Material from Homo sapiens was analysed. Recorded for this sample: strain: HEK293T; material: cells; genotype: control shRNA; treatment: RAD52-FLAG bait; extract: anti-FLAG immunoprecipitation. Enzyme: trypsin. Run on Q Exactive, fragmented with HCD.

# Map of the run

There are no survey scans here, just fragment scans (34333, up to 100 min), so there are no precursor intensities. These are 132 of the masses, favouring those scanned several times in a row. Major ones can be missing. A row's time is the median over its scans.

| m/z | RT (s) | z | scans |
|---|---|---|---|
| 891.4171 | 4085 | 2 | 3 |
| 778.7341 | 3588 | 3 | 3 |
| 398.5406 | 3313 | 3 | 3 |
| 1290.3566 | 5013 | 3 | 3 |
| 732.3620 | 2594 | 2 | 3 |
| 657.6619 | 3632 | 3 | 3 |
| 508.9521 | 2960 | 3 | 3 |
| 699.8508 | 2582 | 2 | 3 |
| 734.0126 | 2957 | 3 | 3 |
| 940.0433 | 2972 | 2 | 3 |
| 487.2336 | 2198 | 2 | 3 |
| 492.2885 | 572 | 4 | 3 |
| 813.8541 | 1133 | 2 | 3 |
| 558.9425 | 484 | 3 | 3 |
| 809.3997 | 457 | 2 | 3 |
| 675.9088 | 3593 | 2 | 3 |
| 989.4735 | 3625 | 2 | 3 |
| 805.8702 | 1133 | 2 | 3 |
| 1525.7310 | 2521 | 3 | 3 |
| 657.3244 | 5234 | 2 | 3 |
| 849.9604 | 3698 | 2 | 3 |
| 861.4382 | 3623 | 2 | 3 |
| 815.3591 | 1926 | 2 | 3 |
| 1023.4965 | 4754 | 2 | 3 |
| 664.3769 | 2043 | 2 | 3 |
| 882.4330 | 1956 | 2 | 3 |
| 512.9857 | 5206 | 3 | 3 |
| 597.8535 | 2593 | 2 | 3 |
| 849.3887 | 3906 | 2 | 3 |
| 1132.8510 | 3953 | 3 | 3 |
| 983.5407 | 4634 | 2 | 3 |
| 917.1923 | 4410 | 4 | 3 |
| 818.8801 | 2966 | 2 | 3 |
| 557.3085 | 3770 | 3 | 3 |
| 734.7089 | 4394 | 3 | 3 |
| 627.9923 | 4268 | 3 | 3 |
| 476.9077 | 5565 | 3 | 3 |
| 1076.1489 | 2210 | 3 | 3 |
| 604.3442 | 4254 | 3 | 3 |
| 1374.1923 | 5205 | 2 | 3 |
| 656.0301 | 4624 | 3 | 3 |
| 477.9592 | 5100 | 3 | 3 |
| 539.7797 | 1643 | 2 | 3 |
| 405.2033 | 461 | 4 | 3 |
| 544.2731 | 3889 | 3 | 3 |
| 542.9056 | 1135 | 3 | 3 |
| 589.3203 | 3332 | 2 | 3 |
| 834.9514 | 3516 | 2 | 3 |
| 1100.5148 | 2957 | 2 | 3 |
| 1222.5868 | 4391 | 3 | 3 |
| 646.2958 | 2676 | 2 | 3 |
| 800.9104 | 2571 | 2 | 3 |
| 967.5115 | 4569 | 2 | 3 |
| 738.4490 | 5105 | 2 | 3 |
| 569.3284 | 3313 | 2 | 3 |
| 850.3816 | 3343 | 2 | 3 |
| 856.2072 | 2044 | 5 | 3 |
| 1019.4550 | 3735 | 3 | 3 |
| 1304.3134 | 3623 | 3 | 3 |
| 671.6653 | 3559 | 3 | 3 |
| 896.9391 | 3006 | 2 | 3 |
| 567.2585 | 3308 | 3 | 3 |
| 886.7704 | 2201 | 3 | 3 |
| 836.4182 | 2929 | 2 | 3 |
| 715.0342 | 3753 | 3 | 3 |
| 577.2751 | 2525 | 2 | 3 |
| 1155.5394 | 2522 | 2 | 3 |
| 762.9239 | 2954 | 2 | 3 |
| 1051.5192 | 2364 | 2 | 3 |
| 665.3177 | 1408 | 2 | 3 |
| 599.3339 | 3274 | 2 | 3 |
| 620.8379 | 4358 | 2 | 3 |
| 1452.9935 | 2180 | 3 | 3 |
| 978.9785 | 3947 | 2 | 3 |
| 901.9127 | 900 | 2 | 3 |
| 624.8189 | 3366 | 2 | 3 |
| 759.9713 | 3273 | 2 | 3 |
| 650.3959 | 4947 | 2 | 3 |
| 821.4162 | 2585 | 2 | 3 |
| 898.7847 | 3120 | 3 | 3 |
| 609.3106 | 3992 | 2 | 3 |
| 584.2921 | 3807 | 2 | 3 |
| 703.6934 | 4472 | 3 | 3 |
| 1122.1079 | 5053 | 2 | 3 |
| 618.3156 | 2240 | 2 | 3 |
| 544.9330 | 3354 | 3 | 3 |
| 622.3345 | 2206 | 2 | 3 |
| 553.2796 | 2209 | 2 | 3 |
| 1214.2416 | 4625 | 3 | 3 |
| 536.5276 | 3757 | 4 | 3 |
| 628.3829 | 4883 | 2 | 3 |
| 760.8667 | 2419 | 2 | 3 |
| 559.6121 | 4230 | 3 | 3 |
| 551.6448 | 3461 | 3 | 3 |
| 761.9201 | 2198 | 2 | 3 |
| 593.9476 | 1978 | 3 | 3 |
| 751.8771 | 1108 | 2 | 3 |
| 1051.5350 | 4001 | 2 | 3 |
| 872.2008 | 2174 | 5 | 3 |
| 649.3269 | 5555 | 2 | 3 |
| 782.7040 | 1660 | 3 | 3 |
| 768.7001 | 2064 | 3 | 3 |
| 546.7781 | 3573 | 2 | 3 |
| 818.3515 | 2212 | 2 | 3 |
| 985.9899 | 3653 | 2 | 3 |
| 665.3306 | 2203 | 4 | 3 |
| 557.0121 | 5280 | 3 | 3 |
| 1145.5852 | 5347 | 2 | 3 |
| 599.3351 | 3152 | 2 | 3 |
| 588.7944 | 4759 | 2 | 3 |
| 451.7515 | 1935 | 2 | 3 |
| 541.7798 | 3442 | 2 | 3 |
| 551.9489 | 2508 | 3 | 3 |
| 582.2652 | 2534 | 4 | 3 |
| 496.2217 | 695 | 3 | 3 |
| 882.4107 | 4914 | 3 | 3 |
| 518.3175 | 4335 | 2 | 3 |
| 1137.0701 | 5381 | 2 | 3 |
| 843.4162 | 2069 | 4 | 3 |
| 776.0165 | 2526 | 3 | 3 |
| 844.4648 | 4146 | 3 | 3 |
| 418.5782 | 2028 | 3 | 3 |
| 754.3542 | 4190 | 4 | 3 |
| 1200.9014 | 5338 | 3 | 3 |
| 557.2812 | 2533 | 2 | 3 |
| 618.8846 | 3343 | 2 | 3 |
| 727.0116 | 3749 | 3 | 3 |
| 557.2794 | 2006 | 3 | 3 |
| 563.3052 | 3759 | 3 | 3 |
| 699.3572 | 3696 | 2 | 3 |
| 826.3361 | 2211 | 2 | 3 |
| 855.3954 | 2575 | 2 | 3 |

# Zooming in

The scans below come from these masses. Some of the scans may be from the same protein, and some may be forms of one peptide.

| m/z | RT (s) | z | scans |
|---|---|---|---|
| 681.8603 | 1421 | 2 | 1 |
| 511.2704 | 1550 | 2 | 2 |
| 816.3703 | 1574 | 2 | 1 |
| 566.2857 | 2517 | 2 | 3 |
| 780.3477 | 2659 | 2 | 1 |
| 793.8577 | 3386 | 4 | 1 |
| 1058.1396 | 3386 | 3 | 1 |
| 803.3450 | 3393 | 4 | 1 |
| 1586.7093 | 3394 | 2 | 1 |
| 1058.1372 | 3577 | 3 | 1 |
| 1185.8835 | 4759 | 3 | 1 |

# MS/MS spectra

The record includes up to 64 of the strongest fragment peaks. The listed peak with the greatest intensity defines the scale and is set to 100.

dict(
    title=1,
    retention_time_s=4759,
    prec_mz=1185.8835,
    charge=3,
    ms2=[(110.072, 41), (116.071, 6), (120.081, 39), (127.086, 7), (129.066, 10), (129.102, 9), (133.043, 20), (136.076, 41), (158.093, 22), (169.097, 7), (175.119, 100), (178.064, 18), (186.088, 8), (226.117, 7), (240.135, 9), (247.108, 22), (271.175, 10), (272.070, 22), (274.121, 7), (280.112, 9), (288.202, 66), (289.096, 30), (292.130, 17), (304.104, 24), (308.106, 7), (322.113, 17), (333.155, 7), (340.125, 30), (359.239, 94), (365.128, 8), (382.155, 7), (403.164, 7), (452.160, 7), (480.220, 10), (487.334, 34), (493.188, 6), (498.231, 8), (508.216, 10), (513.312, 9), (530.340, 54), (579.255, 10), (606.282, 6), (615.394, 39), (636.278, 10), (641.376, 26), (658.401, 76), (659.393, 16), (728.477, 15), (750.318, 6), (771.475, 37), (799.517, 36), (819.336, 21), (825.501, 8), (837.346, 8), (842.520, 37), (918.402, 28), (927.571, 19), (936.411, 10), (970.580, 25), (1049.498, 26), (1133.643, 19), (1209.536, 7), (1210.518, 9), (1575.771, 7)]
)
Ions assigned: 175.119 y1 +R | 288.202 y2 +L | 359.239 y3 +A | 530.340 y4 +K[+43.0058] | 658.401 y5 +Q | 771.475 y6 +I | 842.520 y7 +A | 970.580 y8 +Q | 1133.643 y9 +Y | 340.125 b3 +DSH | 508.216 b5 +PA | 579.255 b6 +A | 636.278 b7 +G | 750.318 b9 +GG | 837.346 b10 +S | 936.411 b11 +V | 1049.498 b12 +L | 1209.536 b13 +C[+57.0215] | 158.093 y1-NH3 | 271.175 y2-NH3 | 513.312 y4-NH3 | 641.376 y5-NH3 | 825.501 y7-NH3 | 322.113 b3-H2O | 819.336 b10-H2O | 918.402 b11-H2O | 480.220 a5 | 129.066 int AG | 169.097 int PA | 186.088 int GQ | 240.135 int PAA | 274.121 int LC[+57.0215] | 280.112 int C[+57.0215]F-CO | 289.096 int QC[+57.0215] | 292.130 int QY | 308.106 int C[+57.0215]F | 333.155 int FGQ | 365.128 int C[+57.0215]FG | 452.160 int C[+57.0215]QY | 493.188 int C[+57.0215]FGQ | 110.072 immonium H | 120.081 immonium F | 133.043 immonium C(cam) | 136.076 immonium Y
Top candidate: DSHPAAGGGSVLC[+57.0215]FGQC[+57.0215]QYTAEEYQAIQK[+43.0058]ALR (probable)
From: DNA repair protein RAD52 homolog (RAD52, P43351)

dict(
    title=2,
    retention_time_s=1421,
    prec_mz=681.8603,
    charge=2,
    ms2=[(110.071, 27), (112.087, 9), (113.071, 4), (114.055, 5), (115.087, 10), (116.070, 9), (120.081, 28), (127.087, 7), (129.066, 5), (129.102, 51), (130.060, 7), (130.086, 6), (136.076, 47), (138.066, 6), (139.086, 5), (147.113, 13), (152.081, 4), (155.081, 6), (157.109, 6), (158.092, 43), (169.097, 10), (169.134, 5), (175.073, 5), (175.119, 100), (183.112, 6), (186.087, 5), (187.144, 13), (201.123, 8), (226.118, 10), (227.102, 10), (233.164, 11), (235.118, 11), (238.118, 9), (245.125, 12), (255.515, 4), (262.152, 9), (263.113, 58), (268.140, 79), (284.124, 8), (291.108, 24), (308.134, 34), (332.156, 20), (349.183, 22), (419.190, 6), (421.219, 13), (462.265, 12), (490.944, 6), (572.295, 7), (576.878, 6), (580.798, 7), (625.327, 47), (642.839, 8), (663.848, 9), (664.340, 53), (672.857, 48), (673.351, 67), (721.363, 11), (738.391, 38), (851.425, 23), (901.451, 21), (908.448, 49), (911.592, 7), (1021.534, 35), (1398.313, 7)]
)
Ions assigned: 175.119 y1 +R | 262.152 y2 +S | 349.183 y3 +S | 462.265 y4 +I | 625.327 y5 +Y | 851.425 y7 +PE | 908.448 y8 +G | 1021.534 y9 +L | 186.087 b1 +[+57.0215]-Q | 738.391 b6 | 901.451 b7 +Y | 157.109 y1-H2O | 245.125 y2-NH3 | 332.156 y3-NH3 | 721.363 b6-NH3 | 158.092 a1 | 672.857 precursor-H2O++ | 673.351 precursor-NH3++ | 127.087 int GP-CO | 155.081 int GP | 175.073 int SS | 183.112 int IS-H2O | 201.123 int IS | 227.102 int PE | 284.124 int GPE | 112.087 immonium R-NH3 | 136.076 immonium Y
Top candidate: [+57.0215]-QRLGPEYISSR (probable)
From: DNA repair protein RAD52 homolog (RAD52, P43351)

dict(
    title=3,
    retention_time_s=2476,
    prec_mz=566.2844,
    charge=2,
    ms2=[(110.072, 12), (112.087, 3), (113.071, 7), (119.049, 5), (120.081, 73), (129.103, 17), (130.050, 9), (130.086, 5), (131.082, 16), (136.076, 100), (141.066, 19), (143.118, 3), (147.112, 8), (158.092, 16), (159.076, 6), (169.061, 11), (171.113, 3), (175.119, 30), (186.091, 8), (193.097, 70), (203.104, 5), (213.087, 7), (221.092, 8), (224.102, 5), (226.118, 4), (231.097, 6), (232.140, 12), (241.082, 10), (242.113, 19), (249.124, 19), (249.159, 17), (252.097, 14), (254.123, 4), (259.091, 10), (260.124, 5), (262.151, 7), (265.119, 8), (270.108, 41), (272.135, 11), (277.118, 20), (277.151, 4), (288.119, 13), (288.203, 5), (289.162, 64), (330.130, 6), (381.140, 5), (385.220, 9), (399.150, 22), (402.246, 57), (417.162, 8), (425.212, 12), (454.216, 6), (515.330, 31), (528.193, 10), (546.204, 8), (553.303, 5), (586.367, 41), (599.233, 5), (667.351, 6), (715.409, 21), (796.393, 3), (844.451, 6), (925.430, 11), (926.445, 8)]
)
Ions assigned: 175.119 y1 +R | 232.140 y2 +G | 289.162 y3 +G | 402.246 y4 +L | 515.330 y5 +I | 586.367 y6 +A | 715.409 y7 +E | 844.451 y8 +E | 130.050 b1 +[+42.0106]-S | 288.119 b3 +GT | 417.162 b4 +E | 546.204 b5 +E | 158.092 y1-NH3 | 272.135 y3-NH3 | 385.220 y4-NH3 | 169.061 b2-H2O | 270.108 b3-H2O | 399.150 b4-H2O | 528.193 b5-H2O | 599.233 b6-H2O | 159.076 a2 | 260.124 a3 | 143.118 int LG-CO | 171.113 int LG | 203.104 int TE-CO | 213.087 int TE-H2O | 231.097 int TE | 241.082 int EE-H2O | 259.091 int EE | 330.130 int EEA | 112.087 immonium R-NH3
Top candidate: [+42.0106]-SGTEEAILGGR (confident)
From: DNA repair protein RAD52 homolog (RAD52, P43351)

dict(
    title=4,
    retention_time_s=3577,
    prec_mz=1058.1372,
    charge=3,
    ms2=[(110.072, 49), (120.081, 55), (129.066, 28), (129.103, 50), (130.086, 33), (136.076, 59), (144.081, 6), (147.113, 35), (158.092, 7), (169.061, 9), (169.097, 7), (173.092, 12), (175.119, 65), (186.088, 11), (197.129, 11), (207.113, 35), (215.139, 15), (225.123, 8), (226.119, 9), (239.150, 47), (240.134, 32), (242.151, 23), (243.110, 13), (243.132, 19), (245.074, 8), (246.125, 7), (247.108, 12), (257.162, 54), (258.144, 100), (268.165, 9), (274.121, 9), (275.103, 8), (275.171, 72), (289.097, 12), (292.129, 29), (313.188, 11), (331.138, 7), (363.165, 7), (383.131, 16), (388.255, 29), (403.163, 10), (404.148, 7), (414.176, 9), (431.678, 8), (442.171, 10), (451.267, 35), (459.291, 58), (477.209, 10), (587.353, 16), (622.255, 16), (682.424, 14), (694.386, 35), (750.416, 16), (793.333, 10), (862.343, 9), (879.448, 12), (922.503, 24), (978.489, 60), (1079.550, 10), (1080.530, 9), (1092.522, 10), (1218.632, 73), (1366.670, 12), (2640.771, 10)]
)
Against scan 1, this peptide measures about 383.24 Da lighter. Moved by the same mass: scan 1's y7 to 459.291 (y4 here), y8 to 587.353 (y5 here), y9 to 750.416 (y6 here).
Ions assigned: 147.113 y1 +K | 275.171 y2 +Q | 388.255 y3 +I | 459.291 y4 +A | 587.353 y5 +Q | 750.416 y6 +Y | 879.448 y7 +E | 1079.550 y9 +AE | 129.103 y1-H2O | 130.086 y1-NH3 | 257.162 y2-H2O | 258.144 y2-NH3 | 186.088 int AGG | 240.134 int PAA | 243.110 int AGGG | 313.188 int QAI | 363.165 int YQA | 110.072 immonium H | 120.081 immonium F | 136.076 immonium Y
Top candidate: DSHPAAGGGSVLC[+57.0215]FGQC[+57.0215]QYTAEEYQAIQK (probable)
From: DNA repair protein RAD52 homolog (RAD52, P43351)

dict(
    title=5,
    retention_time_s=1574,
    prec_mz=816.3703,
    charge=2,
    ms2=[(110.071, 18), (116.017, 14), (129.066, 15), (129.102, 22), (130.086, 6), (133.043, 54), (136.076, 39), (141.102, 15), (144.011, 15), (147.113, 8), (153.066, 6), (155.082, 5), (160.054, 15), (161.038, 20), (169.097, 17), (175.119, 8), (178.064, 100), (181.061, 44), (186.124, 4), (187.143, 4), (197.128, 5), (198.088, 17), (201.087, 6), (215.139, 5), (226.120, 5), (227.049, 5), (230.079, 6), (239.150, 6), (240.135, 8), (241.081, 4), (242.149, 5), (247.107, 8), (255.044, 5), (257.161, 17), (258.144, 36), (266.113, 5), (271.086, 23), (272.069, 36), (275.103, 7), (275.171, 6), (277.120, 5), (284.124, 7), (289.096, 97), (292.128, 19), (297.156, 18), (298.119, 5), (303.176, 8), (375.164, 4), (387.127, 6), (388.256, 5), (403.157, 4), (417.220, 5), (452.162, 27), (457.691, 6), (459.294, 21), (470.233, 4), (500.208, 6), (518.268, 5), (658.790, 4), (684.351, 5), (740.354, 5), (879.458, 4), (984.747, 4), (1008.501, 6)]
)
Against scan 4, this peptide measures about 1540.66 Da lighter. Recurring here: scan 4's y1, y2, y3, y4 and y7.
Ions assigned: 147.113 y1 +K | 275.171 y2 +Q | 388.256 y3 +I | 459.294 y4 +A | 879.458 y7 +EYQ | 1008.501 y8 +E | 289.096 b2 +C[+57.0215]Q | 452.162 b3 +Y | 129.102 y1-H2O | 130.086 y1-NH3 | 257.161 y2-H2O | 258.144 y2-NH3 | 271.086 b2-H2O | 272.069 b2-NH3 | 133.043 a1 | 136.076 immonium Y
Top candidate: C[+57.0215]QYTAEEYQAIQK (confident)
From: DNA repair protein RAD52 homolog (RAD52, P43351)

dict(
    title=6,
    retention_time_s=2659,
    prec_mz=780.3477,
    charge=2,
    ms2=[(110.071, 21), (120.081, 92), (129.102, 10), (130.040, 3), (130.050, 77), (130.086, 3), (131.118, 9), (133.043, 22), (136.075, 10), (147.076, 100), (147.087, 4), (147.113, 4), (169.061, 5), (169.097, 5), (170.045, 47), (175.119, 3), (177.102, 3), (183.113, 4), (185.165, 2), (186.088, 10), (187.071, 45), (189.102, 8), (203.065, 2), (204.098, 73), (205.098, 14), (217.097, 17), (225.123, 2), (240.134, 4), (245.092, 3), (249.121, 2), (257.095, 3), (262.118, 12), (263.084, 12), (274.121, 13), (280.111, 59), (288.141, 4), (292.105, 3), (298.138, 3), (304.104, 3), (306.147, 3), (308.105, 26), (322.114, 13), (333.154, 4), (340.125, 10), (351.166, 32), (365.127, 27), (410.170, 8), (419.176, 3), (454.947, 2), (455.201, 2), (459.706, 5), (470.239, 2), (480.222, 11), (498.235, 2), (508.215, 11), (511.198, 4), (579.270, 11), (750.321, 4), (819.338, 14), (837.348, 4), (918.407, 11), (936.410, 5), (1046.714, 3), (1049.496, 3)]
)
Compared with scan 1, the neutral mass is about 1995.95 Da lighter. Recurring here: that scan's b3, b5, b9, b10, b11 and b12.
Ions assigned: 147.076 y1 +Q | 204.098 y2 +G | 351.166 y3 +F | 511.198 y4 +C[+57.0215] | 203.065 b2 +DS | 340.125 b3 +H | 508.215 b5 +PA | 750.321 b9 | 837.348 b10 +S | 419.176 b10++ | 936.410 b11 +V | 1049.496 b12 +L | 130.050 y1-NH3 | 186.088 y2-H2O | 187.071 y2-NH3 | 333.154 y3-H2O | 322.114 b3-H2O | 819.338 b10-H2O | 410.170 b10-H2O++ | 918.407 b11-H2O | 459.706 b11-H2O++ | 480.222 a5 | 169.097 int PA | 177.102 int FG-CO | 205.098 int FG | 240.134 int PAA | 274.121 int LC[+57.0215] | 280.111 int C[+57.0215]F-CO | 308.105 int C[+57.0215]F | 365.127 int C[+57.0215]FG | 110.071 immonium H | 120.081 immonium F | 133.043 immonium C(cam)
Top candidate: DSHPAAGGGSVLC[+57.0215]FGQ (confident)
From: DNA repair protein RAD52 homolog (RAD52, P43351)

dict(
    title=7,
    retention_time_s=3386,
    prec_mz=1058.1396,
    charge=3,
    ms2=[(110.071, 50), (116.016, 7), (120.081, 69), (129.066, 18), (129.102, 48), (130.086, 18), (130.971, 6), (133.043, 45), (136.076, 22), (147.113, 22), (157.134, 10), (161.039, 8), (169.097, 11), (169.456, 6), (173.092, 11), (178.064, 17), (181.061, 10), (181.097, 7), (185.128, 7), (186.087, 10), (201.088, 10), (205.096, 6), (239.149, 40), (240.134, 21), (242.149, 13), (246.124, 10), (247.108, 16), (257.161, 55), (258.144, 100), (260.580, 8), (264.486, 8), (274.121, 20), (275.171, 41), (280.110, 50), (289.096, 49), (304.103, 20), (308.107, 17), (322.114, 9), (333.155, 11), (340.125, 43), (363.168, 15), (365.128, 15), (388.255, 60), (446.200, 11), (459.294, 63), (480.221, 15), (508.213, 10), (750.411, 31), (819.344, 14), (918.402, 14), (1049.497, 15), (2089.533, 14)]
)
The same precursor as scan 4, but 3 min earlier. Recurring here: scan 4's y1, y2, y3, y4 and y6.
Ions assigned: 147.113 y1 +K | 275.171 y2 +Q | 388.255 y3 +I | 459.294 y4 +A | 750.411 y6 +YQ | 340.125 b3 +DSH | 508.213 b5 +PA | 1049.497 b12 | 129.102 y1-H2O | 130.086 y1-NH3 | 257.161 y2-H2O | 258.144 y2-NH3 | 322.114 b3-H2O | 819.344 b10-H2O | 918.402 b11-H2O | 480.221 a5 | 129.066 int AG | 157.134 int AI-CO | 169.097 int PA | 173.092 int TA | 185.128 int AI | 186.087 int GQ | 201.088 int AE | 205.096 int FG | 240.134 int PAA | 242.149 int IQ | 246.124 int LC[+57.0215]-CO | 274.121 int LC[+57.0215] | 280.110 int C[+57.0215]F-CO | 289.096 int QC[+57.0215] | 308.107 int C[+57.0215]F | 333.155 int FGQ | 363.168 int YQA | 365.128 int C[+57.0215]FG | 110.071 immonium H | 120.081 immonium F | 133.043 immonium C(cam) | 136.076 immonium Y
Top candidate: DSHPAAGGGSVLC[+57.0215]FGQC[+57.0215]QYTAEEYQAIQK (probable)
From: DNA repair protein RAD52 homolog (RAD52, P43351)

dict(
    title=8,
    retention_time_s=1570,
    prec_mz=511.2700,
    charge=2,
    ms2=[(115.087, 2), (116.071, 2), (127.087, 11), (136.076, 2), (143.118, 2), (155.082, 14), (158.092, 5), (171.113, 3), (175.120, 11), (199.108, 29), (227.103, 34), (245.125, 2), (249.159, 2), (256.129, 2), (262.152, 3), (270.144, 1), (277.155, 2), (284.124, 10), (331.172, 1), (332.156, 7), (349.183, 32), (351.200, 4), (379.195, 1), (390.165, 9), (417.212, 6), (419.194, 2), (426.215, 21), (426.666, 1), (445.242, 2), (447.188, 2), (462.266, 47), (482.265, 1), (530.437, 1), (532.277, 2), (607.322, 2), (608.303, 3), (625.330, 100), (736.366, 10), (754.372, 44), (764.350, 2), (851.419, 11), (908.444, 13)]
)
Relative to scan 2, this peptide measures about 341.18 Da lighter. Shared peaks include scan 2's y1, y2, y3, y4, y5, y7 and y8.
Ions assigned: 175.120 y1 +R | 262.152 y2 +S | 349.183 y3 +S | 462.266 y4 +I | 625.330 y5 +Y | 754.372 y6 +E | 851.419 y7 +P | 426.215 y7++ | 908.444 y8 +G | 171.113 b2 +LG | 158.092 y1-NH3 | 245.125 y2-NH3 | 331.172 y3-H2O | 332.156 y3-NH3 | 445.242 y4-NH3 | 607.322 y5-H2O | 608.303 y5-NH3 | 736.366 y6-H2O | 417.212 y7-H2O++ | 379.195 b4-H2O | 143.118 a2 | 127.087 int GP-CO | 155.082 int GP | 199.108 int PE-CO | 227.103 int PE | 249.159 int YI-CO | 277.155 int YI | 284.124 int GPE | 390.165 int PEY | 447.188 int GPEY | 136.076 immonium Y
Top candidate: LGPEYISSR (confident)
From: DNA repair protein RAD52 homolog (RAD52, P43351)

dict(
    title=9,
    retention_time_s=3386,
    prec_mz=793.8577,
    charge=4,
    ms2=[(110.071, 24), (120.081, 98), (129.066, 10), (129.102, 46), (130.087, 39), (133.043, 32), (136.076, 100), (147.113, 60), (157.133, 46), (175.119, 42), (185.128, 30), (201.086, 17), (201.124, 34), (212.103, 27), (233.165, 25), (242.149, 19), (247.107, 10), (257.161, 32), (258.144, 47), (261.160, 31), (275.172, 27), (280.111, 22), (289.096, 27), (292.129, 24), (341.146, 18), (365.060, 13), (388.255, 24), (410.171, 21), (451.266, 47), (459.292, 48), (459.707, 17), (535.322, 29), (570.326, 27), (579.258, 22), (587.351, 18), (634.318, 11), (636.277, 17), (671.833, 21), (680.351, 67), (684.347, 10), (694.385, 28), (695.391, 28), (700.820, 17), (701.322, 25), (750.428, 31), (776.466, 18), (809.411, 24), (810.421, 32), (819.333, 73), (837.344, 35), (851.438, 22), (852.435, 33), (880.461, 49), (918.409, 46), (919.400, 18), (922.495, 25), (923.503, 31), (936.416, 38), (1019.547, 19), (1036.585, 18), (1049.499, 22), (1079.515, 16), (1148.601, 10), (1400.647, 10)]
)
Same neutral mass as scan 7, in a different charge state and at about the same time. The peaks in common include scan 7's b12, y1, y2, y3 and y4.
Ions assigned: 147.113 y1 +K | 275.172 y2 +Q | 388.255 y3 +I | 459.292 y4 +A | 587.351 y5 +Q | 579.258 b6 | 636.277 b7 +G | 837.344 b10 +GGS | 936.416 b11 +V | 1049.499 b12 +L | 129.102 y1-H2O | 130.087 y1-NH3 | 257.161 y2-H2O | 258.144 y2-NH3 | 570.326 y5-NH3 | 819.333 b10-H2O | 410.171 b10-H2O++ | 918.409 b11-H2O | 459.707 b11-H2O++ | 129.066 int AG | 157.133 int AI-CO | 185.128 int AI | 201.086 int AE | 242.149 int IQ | 289.096 int QC[+57.0215] | 292.129 int QY | 110.071 immonium H | 120.081 immonium F | 133.043 immonium C(cam) | 136.076 immonium Y
Top candidate: DSHPAAGGGSVLC[+57.0215]FGQC[+57.0215]QYTAEEYQAIQK (probable)
From: DNA repair protein RAD52 homolog (RAD52, P43351)

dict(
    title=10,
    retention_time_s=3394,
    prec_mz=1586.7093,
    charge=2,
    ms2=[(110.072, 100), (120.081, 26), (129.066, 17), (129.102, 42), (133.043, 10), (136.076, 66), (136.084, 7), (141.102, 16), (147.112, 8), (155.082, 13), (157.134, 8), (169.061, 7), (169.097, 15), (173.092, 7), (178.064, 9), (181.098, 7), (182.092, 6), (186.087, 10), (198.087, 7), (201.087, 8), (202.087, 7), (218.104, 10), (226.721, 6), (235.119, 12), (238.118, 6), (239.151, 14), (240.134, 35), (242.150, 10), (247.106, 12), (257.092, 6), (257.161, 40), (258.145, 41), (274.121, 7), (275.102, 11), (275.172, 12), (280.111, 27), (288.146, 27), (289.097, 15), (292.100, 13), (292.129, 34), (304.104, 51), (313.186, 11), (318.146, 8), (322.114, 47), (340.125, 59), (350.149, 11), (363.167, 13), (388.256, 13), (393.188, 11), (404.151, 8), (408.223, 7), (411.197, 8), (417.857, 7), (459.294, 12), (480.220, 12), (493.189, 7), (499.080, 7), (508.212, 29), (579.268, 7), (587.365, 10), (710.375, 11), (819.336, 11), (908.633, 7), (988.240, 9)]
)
Same neutral mass as scan 9, at another charge and at about the same time. The peaks in common include that scan's y1, y2, y3 and y4.
Ions assigned: 147.112 y1 +K | 275.172 y2 +Q | 388.256 y3 +I | 459.294 y4 +A | 340.125 b3 +DSH | 508.212 b5 +PA | 129.102 y1-H2O | 257.161 y2-H2O | 258.145 y2-NH3 | 322.114 b3-H2O | 819.336 b10-H2O | 480.220 a5 | 186.087 int AGG | 240.134 int PAA | 313.186 int QAI | 363.167 int YQA | 393.188 int SHPA | 411.197 int PAAGGG | 493.189 int C[+57.0215]FGQ | 110.072 immonium H | 120.081 immonium F | 133.043 immonium C(cam) | 136.076 immonium Y
Top candidate: DSHPAAGGGSVLC[+57.0215]FGQC[+57.0215]QYTAEEYQAIQK (possible)
From: DNA repair protein RAD52 homolog (RAD52, P43351), if the peptide is right

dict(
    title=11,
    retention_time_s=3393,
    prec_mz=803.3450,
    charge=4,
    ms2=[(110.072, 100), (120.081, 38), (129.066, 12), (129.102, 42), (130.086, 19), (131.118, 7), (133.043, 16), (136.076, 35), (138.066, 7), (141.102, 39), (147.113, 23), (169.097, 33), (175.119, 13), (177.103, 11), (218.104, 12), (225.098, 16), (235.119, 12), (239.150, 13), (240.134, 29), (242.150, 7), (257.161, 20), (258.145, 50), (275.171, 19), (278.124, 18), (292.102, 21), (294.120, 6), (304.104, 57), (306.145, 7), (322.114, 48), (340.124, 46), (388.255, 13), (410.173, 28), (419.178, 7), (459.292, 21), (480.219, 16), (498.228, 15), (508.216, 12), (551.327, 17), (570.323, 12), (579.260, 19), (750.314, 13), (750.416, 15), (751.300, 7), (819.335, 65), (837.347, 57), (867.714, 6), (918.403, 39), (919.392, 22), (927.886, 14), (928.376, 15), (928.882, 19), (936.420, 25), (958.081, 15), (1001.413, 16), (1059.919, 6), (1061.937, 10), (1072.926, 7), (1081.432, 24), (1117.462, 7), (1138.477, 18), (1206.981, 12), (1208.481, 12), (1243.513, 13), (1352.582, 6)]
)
Against scan 9, the neutral mass is about 37.95 Da heavier. The peaks in common include that scan's b6, b10, b11, y1, y2, y3 and y4.
Ions assigned: 147.113 y1 +K | 275.171 y2 +Q | 388.255 y3 +I | 459.292 y4 +A | 750.416 y6 +YQ | 927.886 y15++ | 1001.413 y16++ +F | 1081.432 y17++ +C[+57.0215] | 340.124 b3 +DSH | 508.216 b5 +PA | 579.260 b6 +A | 750.314 b9 +GGG | 837.347 b10 +S | 419.178 b10++ | 936.420 b11 +V | 129.102 y1-H2O | 130.086 y1-NH3 | 257.161 y2-H2O | 258.145 y2-NH3 | 570.323 y5-NH3 | 1072.926 y17-NH3++ | 322.114 b3-H2O | 819.335 b10-H2O | 410.173 b10-H2O++ | 918.403 b11-H2O | 480.219 a5 | 129.066 int AG | 141.102 int PA-CO | 169.097 int PA | 225.098 int SH | 235.119 int HP | 240.134 int PAA | 242.150 int IQ | 110.072 immonium H | 120.081 immonium F | 133.043 immonium C(cam) | 136.076 immonium Y
Top candidate: DSHPAAGGGSVLC[+57.0215]FGQC[+57.0215]QYTAEEYQAIQK with a calcium ion in place of two protons (+37.947 Da); the site is not settled (probable)
From: DNA repair protein RAD52 homolog (RAD52, P43351)

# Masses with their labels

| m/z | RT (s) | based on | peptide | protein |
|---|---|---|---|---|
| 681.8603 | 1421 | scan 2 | [+57.0215]-QRLGPEYISSR | RAD52 |
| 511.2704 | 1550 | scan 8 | LGPEYISSR | RAD52 |
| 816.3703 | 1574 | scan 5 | C[+57.0215]QYTAEEYQAIQK | RAD52 |
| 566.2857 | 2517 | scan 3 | [+42.0106]-SGTEEAILGGR | RAD52 |
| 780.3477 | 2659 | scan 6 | DSHPAAGGGSVLC[+57.0215]FGQ | RAD52 |
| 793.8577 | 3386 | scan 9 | DSHPAAGGGSVLC[+57.0215]FGQC[+57.0215]QYTAEEYQAIQK | RAD52 |
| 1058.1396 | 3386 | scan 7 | DSHPAAGGGSVLC[+57.0215]FGQC[+57.0215]QYTAEEYQAIQK | RAD52 |
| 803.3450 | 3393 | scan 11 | DSHPAAGGGSVLC[+57.0215]FGQC[+57.0215]QYTAEEYQAIQK, carrying a calcium ion in place of two protons (+37.947 Da) at an undetermined site | RAD52 |
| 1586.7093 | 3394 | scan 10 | DSHPAAGGGSVLC[+57.0215]FGQC[+57.0215]QYTAEEYQAIQK (uncertain) | RAD52, if the peptide is right |
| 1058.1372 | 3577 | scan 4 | DSHPAAGGGSVLC[+57.0215]FGQC[+57.0215]QYTAEEYQAIQK | RAD52 |
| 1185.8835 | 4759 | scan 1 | DSHPAAGGGSVLC[+57.0215]FGQC[+57.0215]QYTAEEYQAIQK[+43.0058]ALR | RAD52 |

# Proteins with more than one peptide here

- Scans 1, 2, 3, 4, 5, 6, 7, 8, 9 and 11: 7 peptides of DNA repair protein RAD52 homolog (RAD52, P43351). These scans cover residues 2-55 of its 418 residues. Scan 10 may belong here too.